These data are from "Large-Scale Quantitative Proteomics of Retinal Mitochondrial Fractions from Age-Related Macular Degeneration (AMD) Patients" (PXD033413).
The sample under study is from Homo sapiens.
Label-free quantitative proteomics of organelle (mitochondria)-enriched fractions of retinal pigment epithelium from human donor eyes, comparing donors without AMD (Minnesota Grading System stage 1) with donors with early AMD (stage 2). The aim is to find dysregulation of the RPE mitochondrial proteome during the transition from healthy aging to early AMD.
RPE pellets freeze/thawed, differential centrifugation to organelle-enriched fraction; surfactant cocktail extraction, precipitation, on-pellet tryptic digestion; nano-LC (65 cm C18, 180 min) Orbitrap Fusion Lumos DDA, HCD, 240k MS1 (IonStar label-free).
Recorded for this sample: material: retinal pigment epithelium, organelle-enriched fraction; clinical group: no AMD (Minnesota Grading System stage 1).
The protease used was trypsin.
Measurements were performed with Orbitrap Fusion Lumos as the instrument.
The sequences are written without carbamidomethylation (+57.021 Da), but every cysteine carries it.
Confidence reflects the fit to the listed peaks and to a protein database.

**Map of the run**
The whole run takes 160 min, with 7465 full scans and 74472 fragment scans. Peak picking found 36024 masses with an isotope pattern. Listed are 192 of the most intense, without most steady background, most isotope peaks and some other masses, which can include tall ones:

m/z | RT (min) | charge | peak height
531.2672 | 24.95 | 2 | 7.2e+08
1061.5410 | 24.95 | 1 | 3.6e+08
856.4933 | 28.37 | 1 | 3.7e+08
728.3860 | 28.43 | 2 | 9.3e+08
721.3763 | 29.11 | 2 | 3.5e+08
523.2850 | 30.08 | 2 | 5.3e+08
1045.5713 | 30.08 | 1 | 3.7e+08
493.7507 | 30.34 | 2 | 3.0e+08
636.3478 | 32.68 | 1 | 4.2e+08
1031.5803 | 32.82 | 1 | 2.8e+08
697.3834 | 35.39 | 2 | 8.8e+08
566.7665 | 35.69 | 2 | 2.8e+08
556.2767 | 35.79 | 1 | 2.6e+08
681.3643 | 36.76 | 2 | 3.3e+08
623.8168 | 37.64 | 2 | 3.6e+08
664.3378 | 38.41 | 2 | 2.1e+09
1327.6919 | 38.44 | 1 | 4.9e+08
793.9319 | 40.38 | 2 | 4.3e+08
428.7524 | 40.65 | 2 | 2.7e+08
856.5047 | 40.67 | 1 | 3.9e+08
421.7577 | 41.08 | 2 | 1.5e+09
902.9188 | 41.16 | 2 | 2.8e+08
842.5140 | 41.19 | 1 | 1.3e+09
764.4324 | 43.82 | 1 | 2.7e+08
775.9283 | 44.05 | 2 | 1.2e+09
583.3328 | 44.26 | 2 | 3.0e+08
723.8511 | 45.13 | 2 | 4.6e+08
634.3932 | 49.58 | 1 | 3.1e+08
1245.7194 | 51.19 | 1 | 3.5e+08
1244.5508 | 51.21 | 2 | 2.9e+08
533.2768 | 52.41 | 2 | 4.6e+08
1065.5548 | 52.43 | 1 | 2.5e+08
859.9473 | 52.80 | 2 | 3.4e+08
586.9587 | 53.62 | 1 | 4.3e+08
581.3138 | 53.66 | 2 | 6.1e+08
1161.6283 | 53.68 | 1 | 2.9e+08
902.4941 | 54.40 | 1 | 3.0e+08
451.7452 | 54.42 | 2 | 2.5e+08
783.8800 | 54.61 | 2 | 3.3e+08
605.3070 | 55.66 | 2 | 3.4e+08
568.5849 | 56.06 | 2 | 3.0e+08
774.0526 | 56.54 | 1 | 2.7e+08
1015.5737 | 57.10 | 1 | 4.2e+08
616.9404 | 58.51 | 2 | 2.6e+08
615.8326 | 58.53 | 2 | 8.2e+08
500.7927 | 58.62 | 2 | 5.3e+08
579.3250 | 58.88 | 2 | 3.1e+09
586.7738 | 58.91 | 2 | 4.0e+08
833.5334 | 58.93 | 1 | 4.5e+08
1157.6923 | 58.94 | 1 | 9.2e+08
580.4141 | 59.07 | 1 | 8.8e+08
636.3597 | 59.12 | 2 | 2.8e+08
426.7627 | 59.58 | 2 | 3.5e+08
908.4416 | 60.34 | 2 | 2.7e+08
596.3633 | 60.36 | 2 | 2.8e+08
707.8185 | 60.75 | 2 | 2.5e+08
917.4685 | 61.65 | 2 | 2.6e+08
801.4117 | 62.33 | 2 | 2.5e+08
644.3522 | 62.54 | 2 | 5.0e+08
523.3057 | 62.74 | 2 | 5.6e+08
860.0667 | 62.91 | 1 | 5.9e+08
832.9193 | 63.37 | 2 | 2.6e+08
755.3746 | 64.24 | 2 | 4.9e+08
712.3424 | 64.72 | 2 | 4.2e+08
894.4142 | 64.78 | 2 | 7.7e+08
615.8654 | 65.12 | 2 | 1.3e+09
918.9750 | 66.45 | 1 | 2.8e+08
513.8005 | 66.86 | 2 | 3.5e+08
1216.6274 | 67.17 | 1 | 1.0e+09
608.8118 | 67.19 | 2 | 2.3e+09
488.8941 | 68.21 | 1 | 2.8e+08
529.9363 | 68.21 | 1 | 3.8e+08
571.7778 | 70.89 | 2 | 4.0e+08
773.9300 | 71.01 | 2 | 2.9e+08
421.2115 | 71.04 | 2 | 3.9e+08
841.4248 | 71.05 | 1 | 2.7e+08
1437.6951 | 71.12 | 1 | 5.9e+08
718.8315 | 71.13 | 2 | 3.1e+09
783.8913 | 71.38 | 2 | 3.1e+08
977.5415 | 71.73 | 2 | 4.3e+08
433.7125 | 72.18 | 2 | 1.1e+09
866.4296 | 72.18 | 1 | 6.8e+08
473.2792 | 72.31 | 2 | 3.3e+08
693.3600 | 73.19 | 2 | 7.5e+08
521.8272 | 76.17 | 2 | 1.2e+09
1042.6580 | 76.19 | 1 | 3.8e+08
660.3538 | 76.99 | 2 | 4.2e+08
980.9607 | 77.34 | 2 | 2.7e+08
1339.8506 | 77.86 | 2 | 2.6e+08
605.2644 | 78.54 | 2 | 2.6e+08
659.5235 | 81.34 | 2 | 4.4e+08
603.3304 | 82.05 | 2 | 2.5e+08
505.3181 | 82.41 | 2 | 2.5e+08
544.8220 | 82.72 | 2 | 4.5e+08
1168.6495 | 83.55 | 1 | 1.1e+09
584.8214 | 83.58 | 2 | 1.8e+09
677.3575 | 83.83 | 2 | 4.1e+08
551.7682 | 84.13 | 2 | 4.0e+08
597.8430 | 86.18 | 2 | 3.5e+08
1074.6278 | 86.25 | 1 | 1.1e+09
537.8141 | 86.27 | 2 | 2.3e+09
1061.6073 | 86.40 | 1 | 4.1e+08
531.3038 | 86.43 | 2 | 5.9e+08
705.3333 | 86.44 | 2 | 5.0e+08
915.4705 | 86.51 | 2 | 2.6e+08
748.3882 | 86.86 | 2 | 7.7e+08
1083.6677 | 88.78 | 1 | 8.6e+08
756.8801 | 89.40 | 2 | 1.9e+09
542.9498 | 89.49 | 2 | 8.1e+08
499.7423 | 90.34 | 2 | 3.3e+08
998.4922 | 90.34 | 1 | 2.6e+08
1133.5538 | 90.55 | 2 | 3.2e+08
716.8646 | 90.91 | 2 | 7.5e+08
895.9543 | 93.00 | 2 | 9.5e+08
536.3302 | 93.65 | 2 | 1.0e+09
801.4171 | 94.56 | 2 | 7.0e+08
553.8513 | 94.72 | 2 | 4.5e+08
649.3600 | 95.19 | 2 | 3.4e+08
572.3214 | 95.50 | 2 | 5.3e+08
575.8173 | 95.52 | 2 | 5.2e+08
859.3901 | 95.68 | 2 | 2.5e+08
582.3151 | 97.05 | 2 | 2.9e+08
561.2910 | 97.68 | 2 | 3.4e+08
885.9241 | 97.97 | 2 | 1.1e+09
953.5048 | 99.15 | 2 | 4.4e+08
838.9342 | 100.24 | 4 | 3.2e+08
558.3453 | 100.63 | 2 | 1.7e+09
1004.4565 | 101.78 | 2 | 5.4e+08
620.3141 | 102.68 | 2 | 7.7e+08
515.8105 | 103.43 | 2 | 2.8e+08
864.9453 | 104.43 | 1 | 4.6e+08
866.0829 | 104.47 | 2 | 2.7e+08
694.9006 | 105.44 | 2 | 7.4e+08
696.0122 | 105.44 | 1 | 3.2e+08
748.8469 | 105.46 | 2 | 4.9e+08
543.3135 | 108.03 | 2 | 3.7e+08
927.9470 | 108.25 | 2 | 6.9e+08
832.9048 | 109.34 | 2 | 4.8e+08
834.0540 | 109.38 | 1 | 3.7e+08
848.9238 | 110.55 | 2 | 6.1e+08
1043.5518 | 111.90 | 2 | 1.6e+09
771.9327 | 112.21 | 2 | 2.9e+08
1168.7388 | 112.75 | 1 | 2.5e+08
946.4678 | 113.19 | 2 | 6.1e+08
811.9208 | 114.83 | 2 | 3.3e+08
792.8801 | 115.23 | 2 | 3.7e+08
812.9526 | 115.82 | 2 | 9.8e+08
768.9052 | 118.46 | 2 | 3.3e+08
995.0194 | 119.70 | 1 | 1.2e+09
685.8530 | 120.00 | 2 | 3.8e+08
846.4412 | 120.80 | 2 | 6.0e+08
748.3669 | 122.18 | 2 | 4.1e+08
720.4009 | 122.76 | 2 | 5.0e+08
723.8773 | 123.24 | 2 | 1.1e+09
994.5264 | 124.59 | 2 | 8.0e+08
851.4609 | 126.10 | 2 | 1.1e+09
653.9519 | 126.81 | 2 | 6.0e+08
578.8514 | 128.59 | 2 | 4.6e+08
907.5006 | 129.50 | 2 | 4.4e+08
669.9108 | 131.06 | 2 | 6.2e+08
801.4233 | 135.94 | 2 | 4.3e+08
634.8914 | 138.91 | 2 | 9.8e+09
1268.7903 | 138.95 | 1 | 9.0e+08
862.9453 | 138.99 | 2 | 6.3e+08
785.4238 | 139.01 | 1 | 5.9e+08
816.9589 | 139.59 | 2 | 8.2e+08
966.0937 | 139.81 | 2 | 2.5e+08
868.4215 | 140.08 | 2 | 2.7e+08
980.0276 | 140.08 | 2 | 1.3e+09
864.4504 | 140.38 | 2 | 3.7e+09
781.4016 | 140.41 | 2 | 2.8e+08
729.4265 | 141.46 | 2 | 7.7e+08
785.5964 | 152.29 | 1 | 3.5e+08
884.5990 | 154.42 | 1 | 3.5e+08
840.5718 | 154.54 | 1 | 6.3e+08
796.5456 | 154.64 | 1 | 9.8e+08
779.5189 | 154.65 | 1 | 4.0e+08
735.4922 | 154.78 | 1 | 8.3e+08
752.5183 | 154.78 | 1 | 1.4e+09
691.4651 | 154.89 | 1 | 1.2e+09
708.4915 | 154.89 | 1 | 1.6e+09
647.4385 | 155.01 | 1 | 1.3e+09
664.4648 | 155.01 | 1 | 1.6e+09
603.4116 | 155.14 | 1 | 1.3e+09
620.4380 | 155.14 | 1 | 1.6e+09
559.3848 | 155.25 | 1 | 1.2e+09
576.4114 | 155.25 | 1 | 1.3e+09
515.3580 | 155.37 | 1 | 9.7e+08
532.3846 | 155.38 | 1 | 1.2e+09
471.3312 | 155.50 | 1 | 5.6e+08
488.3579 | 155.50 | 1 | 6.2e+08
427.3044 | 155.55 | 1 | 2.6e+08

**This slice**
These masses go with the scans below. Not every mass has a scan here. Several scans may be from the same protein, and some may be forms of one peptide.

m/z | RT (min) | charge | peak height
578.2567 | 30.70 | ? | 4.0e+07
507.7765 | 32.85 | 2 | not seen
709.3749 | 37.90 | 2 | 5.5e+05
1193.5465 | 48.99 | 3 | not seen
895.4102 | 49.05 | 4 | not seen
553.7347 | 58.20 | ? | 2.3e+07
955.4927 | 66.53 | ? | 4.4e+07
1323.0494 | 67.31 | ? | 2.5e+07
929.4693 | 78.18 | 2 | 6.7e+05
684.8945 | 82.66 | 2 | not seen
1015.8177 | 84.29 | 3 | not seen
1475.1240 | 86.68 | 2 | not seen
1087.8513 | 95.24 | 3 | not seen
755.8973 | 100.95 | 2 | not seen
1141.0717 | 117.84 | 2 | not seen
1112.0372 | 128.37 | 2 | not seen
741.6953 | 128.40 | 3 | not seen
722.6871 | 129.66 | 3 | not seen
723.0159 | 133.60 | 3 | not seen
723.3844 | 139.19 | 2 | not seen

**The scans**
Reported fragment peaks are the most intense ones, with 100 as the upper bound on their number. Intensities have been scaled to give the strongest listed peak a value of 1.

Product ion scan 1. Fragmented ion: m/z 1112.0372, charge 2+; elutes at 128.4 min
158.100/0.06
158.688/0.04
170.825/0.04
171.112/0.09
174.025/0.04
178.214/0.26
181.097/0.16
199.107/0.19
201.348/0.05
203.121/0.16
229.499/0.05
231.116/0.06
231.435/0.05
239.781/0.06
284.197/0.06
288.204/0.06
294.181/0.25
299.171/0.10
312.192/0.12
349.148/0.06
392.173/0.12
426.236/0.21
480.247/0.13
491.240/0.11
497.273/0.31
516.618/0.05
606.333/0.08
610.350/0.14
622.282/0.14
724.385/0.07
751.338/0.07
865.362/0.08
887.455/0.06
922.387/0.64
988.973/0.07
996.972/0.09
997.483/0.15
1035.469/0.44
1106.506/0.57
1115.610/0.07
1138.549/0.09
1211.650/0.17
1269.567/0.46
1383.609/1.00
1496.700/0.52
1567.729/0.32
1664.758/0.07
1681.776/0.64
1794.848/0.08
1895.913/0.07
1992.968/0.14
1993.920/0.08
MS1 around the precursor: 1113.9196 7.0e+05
Peptide call: no reliable match

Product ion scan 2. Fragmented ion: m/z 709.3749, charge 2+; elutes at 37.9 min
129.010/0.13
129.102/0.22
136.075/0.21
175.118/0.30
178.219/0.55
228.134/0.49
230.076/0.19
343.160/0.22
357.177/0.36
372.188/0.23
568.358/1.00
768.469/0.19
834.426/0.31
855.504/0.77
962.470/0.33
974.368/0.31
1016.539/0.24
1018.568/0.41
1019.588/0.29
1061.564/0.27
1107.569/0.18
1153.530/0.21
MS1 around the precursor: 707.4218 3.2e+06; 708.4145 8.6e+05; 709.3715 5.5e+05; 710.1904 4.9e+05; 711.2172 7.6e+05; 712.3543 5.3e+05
Peptide call: GDGGLYSSLPPAKR (confidence 90%)
Peak labels:
y1: 175.118
y5: 568.358
y7: 768.469
y8: 855.504
y9: 1018.568
b3: 230.076
internal-GGL: 228.134
internal-DGGL: 343.160
immonium Y: 136.075

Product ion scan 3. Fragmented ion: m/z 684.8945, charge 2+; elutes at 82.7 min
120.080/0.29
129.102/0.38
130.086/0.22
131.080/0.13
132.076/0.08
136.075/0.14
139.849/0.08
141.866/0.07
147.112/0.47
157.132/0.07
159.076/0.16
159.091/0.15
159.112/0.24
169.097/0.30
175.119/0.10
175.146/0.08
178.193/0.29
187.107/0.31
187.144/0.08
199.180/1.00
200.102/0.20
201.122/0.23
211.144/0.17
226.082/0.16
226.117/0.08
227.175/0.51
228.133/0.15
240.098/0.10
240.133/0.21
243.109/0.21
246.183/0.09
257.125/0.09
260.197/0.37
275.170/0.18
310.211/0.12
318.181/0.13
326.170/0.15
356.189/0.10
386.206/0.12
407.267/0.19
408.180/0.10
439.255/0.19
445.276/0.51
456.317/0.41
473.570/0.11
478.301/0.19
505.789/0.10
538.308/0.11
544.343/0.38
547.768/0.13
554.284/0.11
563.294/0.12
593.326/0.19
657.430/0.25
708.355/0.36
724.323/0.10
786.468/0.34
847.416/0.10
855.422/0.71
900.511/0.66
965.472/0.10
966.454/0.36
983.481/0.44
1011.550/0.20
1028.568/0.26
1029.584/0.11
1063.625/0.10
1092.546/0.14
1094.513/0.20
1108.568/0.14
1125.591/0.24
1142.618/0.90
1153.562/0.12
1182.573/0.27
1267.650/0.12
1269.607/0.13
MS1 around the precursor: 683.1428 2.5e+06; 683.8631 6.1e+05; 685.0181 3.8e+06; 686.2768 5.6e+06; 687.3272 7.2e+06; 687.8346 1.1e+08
Peptide call: ILNQNELVNALK (confidence 99%)
Peak labels:
y1: 147.112
y2: 260.197
y4: 445.276
y5: 544.343
y6: 657.430
y7: 786.468
y8: 900.511
y9: 1028.568
y10: 1142.618
b2: 227.175
y1-18: 129.102
y1-17: 130.086
y9-17: 1011.550
y9-18^2: 505.789
y10-17: 1125.591
y10-17^2: 563.294
a2: 199.180
internal-LNQ: 356.189
Likely interfering peptide: VSAQQFDDAFLK (2+), giving b2 187.107, y3 407.267, y4 478.301, y5 593.326, y6 708.355, y7 855.422, y8 983.481, y10 1182.573, y11 1269.607

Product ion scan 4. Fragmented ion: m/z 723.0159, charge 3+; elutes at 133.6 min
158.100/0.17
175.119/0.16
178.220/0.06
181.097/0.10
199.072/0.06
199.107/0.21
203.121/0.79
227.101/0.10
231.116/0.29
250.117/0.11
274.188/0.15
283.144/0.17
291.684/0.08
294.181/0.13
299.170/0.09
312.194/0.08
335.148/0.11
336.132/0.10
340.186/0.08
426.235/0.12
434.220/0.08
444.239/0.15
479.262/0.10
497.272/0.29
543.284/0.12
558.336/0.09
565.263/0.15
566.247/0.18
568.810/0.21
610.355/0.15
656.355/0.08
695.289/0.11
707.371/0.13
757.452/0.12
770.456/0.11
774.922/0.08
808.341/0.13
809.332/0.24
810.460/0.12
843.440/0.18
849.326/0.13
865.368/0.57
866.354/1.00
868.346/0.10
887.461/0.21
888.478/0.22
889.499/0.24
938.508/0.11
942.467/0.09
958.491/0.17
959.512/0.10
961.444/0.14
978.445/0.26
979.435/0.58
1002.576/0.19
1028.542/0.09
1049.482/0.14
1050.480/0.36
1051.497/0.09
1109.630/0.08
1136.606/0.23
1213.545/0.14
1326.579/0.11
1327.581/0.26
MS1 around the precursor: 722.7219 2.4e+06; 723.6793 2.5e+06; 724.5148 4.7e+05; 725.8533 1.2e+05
Peptide call: none found

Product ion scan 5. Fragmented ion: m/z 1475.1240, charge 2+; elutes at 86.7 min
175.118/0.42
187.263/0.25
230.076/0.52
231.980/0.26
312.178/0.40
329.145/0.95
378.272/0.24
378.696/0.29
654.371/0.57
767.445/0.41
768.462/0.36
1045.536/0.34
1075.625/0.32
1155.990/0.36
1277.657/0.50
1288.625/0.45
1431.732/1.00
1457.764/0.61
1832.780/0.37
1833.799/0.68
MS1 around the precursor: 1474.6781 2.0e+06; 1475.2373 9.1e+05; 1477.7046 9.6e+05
Peptide call: DNVFYYGEEGGGEEDQDYDITQLHR (confidence 90%)
Peak labels:
y1: 175.118
y2: 312.178
y5: 654.371
y6: 767.445
y8: 1045.536
y10: 1288.625
y16: 1832.780
y20^2: 1155.990
b2: 230.076
b3: 329.145

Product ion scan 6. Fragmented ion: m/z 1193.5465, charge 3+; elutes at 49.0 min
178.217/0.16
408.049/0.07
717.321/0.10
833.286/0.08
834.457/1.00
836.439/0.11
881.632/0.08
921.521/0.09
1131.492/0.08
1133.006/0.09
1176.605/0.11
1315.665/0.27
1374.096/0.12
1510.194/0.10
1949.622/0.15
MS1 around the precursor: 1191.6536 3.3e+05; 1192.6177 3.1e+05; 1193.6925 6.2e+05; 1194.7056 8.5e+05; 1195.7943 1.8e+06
Peptide call: NFSRPDGLEDSEDSKEDENVPTAPDPPSQHLR (confidence 60%); or other (confidence 40%)
Peak labels:
y7: 834.457
y12: 1315.665
b6: 717.321
b10: 1131.492

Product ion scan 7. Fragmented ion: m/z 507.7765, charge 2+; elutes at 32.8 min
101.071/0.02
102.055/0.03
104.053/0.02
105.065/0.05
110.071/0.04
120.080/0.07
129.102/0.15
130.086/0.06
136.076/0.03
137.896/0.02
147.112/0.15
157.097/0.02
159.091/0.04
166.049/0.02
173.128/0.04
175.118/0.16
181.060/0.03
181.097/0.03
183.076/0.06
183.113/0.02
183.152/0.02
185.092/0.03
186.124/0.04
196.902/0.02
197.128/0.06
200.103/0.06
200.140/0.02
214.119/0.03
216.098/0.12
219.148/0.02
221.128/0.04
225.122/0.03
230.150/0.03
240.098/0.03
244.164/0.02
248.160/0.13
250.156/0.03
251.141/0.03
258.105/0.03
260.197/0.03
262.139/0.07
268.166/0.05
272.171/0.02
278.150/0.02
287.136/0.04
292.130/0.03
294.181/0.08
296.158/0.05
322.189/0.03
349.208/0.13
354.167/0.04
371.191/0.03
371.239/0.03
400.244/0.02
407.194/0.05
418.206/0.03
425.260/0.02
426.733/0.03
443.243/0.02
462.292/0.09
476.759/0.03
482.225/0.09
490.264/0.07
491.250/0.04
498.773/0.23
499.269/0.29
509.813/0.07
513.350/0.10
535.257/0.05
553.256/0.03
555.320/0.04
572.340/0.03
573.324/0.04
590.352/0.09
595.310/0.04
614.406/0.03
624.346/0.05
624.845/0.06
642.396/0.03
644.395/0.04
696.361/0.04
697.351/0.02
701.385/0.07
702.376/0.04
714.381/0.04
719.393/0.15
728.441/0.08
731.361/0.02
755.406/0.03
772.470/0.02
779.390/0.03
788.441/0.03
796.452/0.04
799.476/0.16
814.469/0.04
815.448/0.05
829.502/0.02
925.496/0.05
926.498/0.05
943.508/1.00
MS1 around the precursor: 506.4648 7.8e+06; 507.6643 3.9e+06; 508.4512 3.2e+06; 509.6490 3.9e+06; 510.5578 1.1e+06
Peptide call: [-17.0265]-QALQELTTK (confidence 98%)
Peak labels:
y1: 147.112
y2: 248.160
y3: 349.208
y4: 462.292
y6: 719.393
b2: 183.076
b3: 296.158
b5: 553.256
y1-18: 129.102
y1-17: 130.086
y2-18: 230.150
y5-18: 573.324
y6-18: 701.385
y6-17: 702.376
y7-18: 814.469
y7-17: 815.448
b2-17: 166.049
b3-18: 278.150
b4-17: 407.194
b5-18: 535.257
a3: 268.166
parent-18^2: 498.773
parent-17^2: 499.269
internal-LQE: 371.191
immonium Q: 101.071
immonium E: 102.055

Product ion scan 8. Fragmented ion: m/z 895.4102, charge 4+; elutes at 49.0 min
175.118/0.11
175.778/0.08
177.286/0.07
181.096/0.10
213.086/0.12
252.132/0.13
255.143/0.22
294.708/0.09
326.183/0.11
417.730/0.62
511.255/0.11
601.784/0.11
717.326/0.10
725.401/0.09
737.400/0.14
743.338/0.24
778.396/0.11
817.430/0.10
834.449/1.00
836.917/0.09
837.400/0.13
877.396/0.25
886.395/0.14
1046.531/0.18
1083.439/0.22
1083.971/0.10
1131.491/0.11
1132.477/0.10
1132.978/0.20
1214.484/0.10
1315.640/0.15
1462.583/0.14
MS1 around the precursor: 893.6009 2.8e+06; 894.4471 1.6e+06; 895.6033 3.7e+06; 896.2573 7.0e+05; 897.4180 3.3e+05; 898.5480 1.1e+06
Peptide call: NFSRPDGLEDSEDSKEDENVPTAPDPPSQHLR (confidence 90%)
Peak labels:
y1: 175.118
y6: 737.400
y7: 834.449
y7^2: 417.730
y9: 1046.531
b6: 717.326
b10: 1131.491
b13: 1462.583
b20^2: 1132.477
y7-17: 817.430
internal-PD: 213.086
b20^2 iso1: 1132.978

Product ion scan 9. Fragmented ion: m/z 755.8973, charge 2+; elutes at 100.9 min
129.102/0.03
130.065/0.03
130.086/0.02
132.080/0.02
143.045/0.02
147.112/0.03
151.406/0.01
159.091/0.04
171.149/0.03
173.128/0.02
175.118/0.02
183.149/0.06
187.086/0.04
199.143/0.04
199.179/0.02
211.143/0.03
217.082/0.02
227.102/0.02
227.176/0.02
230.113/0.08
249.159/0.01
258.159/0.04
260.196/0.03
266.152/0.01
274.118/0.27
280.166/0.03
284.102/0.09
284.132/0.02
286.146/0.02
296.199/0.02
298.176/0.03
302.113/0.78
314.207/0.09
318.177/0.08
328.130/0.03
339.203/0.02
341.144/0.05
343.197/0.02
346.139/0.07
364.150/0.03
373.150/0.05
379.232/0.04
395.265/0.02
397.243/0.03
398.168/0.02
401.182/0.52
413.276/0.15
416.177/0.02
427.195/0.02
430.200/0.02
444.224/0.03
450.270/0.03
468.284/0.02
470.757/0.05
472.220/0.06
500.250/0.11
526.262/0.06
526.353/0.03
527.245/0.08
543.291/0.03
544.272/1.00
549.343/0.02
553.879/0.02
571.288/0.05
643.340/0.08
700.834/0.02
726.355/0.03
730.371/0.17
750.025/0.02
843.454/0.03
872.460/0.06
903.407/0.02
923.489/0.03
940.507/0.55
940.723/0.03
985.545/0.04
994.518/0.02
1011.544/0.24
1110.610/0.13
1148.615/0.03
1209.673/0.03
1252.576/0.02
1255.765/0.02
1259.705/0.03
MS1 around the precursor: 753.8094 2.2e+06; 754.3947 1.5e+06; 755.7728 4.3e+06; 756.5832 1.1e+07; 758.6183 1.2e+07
Peptide call: DWVVAPISVPENGK (confidence 99%)
Peak labels:
y1: 147.112
y3: 318.177
y5: 544.272
y6: 643.340
y7: 730.371
y8: 843.454
y9: 940.507
y9^2: 470.757
y10: 1011.544
y11: 1110.610
y12: 1209.673
b2: 302.113
b3: 401.182
b4: 500.250
b5: 571.288
y1-18: 129.102
y1-17: 130.086
y5-18: 526.262
y5-17: 527.245
y9-17: 923.489
y10-17: 994.518
b2-18: 284.102
a2: 274.118
a5: 543.291
internal-VV-28: 171.149
internal-PI-28: 183.149
internal-VV: 199.143
internal-PI: 211.143
internal-PE: 227.102
internal-PIS-18: 280.166
internal-PIS: 298.176
internal-PEN: 341.144
internal-PISV: 397.243
internal-PENG: 398.168
immonium W: 159.091

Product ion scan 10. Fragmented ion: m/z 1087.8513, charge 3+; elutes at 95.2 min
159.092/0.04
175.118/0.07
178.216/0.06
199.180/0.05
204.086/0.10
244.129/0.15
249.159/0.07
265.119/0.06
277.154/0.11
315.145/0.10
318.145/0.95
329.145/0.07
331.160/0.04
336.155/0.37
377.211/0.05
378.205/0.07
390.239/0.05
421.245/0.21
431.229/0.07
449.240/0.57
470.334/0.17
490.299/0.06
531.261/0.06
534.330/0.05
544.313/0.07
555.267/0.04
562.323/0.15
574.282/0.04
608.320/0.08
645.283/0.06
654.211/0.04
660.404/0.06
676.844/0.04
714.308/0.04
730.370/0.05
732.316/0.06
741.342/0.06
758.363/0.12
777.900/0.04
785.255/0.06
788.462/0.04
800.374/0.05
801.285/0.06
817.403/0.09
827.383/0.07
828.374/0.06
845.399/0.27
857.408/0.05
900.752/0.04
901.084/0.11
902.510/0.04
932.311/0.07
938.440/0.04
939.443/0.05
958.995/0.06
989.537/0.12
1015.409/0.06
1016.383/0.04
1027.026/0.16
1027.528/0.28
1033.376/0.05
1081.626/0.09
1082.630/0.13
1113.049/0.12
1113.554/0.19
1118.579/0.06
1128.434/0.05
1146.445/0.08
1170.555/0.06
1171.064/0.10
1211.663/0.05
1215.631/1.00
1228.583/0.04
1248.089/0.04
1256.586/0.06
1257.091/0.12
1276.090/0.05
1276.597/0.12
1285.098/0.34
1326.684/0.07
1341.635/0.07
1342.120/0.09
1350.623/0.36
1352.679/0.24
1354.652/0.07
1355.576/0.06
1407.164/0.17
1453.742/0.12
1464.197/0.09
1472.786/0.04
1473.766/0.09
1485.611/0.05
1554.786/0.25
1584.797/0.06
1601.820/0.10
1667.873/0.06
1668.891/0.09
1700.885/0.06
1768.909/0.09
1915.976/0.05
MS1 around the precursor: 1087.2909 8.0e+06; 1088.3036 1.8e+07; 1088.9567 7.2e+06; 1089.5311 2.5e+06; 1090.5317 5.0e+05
Peptide call: ATYLIMGGDDGDHFTITTHPESNQGILTTR (confidence 99%)
Peak labels:
y1: 175.118
y3: 377.211
y4: 490.299
y6: 660.404
y7: 788.462
y8: 902.510
y9: 989.537
y10: 1118.579
y11: 1215.631
y11^2: 608.320
y12: 1352.679
y12^2: 676.844
y13: 1453.742
y14: 1554.786
y14^2: 777.900
y15: 1667.873
y16: 1768.909
y17: 1915.976
y18^2: 1027.026
y20^2: 1113.049
y21^2: 1170.555
y23^2: 1256.586
y24^2: 1285.098
y25^2: 1350.623
y26^2: 1407.164
b3: 336.155
b4: 449.240
b5: 562.323
y24-18^2: 1276.090
y24-17^2: 1276.597
b3-18: 318.145
b4-18: 431.229
b5-18: 544.313
a4: 421.245
a5: 534.330
internal-YL-28: 249.159
internal-TY: 265.119
internal-YL: 277.154
internal-YLI: 390.239
y18^2 iso1: 1027.528
y20^2 iso1: 1113.554
y21^2 iso1: 1171.064
y23^2 iso1: 1257.091

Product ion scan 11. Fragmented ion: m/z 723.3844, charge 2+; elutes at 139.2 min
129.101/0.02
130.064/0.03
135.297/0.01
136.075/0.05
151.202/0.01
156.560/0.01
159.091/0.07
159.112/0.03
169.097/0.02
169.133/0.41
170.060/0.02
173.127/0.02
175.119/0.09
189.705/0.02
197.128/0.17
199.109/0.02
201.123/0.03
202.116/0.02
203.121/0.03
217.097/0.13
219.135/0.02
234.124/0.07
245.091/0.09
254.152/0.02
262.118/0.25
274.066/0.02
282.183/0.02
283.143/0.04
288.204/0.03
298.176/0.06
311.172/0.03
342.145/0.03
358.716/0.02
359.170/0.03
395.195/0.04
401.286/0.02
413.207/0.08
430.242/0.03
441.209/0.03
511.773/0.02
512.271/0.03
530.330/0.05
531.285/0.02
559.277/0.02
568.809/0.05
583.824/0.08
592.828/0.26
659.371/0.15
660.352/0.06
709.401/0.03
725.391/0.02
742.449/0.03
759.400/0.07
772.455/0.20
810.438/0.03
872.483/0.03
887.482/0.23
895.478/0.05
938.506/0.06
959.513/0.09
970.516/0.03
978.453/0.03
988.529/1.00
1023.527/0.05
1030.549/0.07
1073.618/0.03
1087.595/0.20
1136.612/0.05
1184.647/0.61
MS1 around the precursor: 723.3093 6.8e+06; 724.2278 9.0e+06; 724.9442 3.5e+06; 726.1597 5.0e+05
Peptide call: FNPVTDIEEIIR (confidence 99%)
Peak labels:
y1: 175.119
y2: 288.204
y3: 401.286
y4: 530.330
y5: 659.371
y6: 772.455
y7: 887.482
y8: 988.529
y9: 1087.595
y10: 1184.647
y10^2: 592.828
b2: 262.118
b3: 359.170
y8-18: 970.516
y10-18^2: 583.824
b2-17: 245.091
b3-17: 342.145
b4-17: 441.209
a2: 234.124
internal-PV-28: 169.133
internal-VT-28: 173.127
internal-PV: 197.128
internal-VT: 201.123
internal-PVT: 298.176
internal-NPV: 311.172

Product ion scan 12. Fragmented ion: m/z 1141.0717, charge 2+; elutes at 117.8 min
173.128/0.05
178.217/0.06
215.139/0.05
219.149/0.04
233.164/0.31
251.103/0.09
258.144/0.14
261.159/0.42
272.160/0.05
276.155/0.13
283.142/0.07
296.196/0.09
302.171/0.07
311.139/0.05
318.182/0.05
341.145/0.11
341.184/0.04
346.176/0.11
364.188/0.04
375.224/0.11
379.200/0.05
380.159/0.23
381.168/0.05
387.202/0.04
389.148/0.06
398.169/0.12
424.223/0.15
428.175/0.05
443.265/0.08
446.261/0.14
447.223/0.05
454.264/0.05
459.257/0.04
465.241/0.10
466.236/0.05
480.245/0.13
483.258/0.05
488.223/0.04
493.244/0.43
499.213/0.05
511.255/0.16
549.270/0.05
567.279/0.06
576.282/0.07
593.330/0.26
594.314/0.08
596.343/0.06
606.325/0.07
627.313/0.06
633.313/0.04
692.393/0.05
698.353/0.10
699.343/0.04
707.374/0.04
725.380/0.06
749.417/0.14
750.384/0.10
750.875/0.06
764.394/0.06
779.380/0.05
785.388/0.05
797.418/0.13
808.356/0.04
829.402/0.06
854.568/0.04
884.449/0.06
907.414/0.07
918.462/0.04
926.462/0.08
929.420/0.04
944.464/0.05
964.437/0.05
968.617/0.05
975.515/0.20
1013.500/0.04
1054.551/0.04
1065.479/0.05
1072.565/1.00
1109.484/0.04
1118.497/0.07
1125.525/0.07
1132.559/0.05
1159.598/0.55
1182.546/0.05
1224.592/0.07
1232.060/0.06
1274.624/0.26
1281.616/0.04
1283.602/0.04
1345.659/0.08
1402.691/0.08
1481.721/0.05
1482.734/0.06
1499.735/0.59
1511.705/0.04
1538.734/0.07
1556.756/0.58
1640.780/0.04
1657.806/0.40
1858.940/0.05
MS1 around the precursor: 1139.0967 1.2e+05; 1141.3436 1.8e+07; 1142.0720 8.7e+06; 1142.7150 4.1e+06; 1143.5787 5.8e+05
Peptide call: IFYSITGPGADSPPEGVFAVEK (confidence 99%)
Peak labels:
y2: 276.155
y3: 375.224
y4: 446.261
y5: 593.330
y6: 692.393
y7: 749.417
y9: 975.515
y10: 1072.565
y11: 1159.598
y12: 1274.624
y13: 1345.659
y14: 1402.691
y15: 1499.735
y16: 1556.756
y17: 1657.806
y17^2: 829.402
b2: 261.159
b3: 424.223
b4: 511.255
b6: 725.380
y2-18: 258.144
y10-18: 1054.551
y15-18: 1481.721
y16-18: 1538.734
y17-17: 1640.780
b4-18: 493.244
b5-18: 606.325
b6-18: 707.374
b7-18: 764.394
b9-18: 918.462
a2: 233.164
a4: 483.258
parent-17^2: 1132.559
internal-IT: 215.139
internal-YS: 251.103
internal-ITG: 272.160
internal-FY-28: 283.142
internal-SIT: 302.171
internal-FY: 311.139
internal-VFA: 318.182
internal-PGAD: 341.145
internal-YSI-18: 346.176
internal-YSI: 364.188
internal-FYS-18: 380.159
internal-FYS: 398.169
internal-PGADS: 428.175
internal-FAVE: 447.223
internal-PPEGV: 480.245
internal-PPEGVF: 627.313
y15-18 iso1: 1482.734

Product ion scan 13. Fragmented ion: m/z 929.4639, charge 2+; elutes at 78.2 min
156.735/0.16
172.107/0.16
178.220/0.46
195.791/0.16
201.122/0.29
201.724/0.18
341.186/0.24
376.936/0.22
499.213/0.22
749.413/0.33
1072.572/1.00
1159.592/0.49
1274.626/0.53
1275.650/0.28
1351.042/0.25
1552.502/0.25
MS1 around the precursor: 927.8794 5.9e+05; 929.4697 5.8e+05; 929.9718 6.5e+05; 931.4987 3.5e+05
Compared with scan 12, this peptide measures about 423.22 Da lighter. Shared peaks include scan 12's y7, y11 and y12.
Peptide call: SITGPGADSPPEGVFAVEK (confidence 90%)
Peak labels:
y7: 749.413
y11: 1159.592
y12: 1274.626
b2: 201.122

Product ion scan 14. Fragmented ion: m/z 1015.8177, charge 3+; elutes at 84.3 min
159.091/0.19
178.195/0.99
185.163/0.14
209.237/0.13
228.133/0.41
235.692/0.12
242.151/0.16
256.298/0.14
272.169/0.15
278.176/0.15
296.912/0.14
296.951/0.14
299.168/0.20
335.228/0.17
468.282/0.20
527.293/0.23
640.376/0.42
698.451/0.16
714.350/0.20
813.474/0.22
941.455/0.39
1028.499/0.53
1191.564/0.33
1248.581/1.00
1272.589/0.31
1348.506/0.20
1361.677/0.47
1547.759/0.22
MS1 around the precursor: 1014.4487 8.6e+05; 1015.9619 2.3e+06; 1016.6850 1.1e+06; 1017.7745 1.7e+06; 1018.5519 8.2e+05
Peptide call: VQAENDFGKGPEPESVIGYSGEDLPSAPR (confidence 90%)
Peak labels:
y2: 272.169
y5: 527.293
y6: 640.376
y9: 941.455
y10: 1028.499
y11: 1191.564
y12: 1248.581
y13: 1361.677
y15: 1547.759
b2: 228.133
b3: 299.168
b12: 1272.589

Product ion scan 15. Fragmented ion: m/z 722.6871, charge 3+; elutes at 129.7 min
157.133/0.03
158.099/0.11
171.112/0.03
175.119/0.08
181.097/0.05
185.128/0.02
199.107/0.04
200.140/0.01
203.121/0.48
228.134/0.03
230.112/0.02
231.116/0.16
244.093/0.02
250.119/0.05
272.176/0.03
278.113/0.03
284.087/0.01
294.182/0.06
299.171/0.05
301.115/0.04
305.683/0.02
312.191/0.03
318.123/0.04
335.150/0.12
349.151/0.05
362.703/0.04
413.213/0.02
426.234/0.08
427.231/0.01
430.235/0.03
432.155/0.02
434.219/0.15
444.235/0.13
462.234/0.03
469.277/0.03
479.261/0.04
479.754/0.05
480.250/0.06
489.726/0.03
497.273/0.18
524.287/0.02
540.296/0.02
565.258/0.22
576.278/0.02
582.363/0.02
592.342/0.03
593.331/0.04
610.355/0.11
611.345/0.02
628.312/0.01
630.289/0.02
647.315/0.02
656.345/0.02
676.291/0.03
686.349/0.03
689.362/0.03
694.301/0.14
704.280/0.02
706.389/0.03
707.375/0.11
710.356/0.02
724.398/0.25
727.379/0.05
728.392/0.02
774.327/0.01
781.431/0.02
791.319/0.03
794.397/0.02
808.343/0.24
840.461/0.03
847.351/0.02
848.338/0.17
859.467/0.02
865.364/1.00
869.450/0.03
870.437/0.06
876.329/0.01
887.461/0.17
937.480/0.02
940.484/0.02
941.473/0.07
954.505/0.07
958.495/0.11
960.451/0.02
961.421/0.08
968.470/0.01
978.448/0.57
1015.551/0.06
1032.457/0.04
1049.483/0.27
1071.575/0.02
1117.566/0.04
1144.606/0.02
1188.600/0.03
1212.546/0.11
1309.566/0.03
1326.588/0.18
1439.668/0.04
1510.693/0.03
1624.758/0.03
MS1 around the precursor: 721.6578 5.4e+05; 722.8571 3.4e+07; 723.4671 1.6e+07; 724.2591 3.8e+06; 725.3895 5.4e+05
Peptide call: MVPTINAINYALGNEMVCR (confidence 99%)
Peak labels:
y1: 175.119
y2: 335.150
y3: 434.219
y4: 565.258
y5: 694.301
y6: 808.343
y7: 865.364
y8: 978.448
y8^2: 489.726
y9: 1049.483
y10: 1212.546
y11: 1326.588
y12: 1439.668
y13: 1510.693
y14: 1624.758
y17^2: 968.470
b2: 231.116
b6: 656.345
b7: 727.379
b8: 840.461
b9: 954.505
b10: 1117.566
b11: 1188.600
y2-17: 318.123
y5-18: 676.291
y6-17: 791.319
y7-18: 847.351
y7-17: 848.338
y8-17: 961.421
y9-17: 1032.457
y11-17: 1309.566
b5-18: 524.287
b7-17: 710.356
b9-17: 937.480
a2: 203.121
internal-AI-28: 157.133
internal-LG: 171.112
internal-PT-18: 181.097
internal-AI: 185.128
internal-PT: 199.107
internal-IN-28: 200.140
internal-IN: 228.134
internal-NE: 244.093
internal-NY-28: 250.119
internal-NY: 278.113
internal-PTI-18: 294.182
internal-INA: 299.171
internal-GNE: 301.115
internal-PTI: 312.191
internal-NYA: 349.151
internal-NAIN: 413.213
internal-PTIN: 426.234
internal-GNEM: 432.155
internal-AINY: 462.234
internal-PTINA: 497.273
internal-PTINAI: 610.355

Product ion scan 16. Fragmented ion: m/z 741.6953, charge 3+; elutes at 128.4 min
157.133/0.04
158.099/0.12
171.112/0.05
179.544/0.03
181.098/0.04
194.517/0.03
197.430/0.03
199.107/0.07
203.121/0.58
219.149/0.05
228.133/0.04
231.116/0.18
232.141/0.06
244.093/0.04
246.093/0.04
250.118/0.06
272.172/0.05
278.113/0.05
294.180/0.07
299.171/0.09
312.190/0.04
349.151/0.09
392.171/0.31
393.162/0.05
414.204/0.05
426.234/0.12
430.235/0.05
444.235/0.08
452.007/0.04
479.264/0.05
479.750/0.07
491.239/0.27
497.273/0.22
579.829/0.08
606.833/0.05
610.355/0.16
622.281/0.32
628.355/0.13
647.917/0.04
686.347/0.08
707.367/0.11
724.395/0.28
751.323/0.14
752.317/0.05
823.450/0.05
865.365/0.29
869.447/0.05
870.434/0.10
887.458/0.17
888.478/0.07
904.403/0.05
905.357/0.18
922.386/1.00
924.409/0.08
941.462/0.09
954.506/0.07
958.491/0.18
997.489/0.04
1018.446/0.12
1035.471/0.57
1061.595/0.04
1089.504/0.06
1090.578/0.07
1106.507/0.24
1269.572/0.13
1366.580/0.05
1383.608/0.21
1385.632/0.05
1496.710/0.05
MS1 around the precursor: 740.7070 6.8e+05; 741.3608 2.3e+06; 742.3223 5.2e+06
Peptide call: no peptide assigned

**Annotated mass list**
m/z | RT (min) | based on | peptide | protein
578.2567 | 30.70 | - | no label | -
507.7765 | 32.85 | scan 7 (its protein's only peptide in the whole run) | [-17.0265]-QALQELTTK | BLOC1S6 (rests on one peptide)
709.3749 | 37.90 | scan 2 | GDGGLYSSLPPAKR | NGFR
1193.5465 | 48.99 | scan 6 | NFSRPDGLEDSEDSKEDENVPTAPDPPSQHLR (uncertain) | TAX1BP1, if the peptide is right
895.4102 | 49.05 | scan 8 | NFSRPDGLEDSEDSKEDENVPTAPDPPSQHLR | TAX1BP1
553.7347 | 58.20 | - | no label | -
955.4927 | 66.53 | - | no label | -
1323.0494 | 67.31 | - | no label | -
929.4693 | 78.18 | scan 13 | SITGPGADSPPEGVFAVEK | CDH3
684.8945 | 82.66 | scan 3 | ILNQNELVNALK | EOGT
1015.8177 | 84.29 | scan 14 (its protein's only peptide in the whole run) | VQAENDFGKGPEPESVIGYSGEDLPSAPR | NFASC (rests on one peptide)
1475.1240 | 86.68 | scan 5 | DNVFYYGEEGGGEEDQDYDITQLHR | CDH3
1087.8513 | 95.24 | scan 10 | ATYLIMGGDDGDHFTITTHPESNQGILTTR | CDH3
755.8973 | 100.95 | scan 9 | DWVVAPISVPENGK | CDH3
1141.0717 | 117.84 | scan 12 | IFYSITGPGADSPPEGVFAVEK | CDH3
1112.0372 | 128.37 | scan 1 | no label | -
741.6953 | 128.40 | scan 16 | no label | -
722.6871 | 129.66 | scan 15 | MVPTINAINYALGNEMVCR | RGR
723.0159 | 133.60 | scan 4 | no label | -
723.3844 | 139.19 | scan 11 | FNPVTDIEEIIR | SLC25A24

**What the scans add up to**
- Scans 5, 9, 10, 12 and 13: 5 peptides of Cadherin-3 (CDH3, P22223). These scans cover residues 108-121, 141-162, 364-393 and 696-720 of its 829 residues.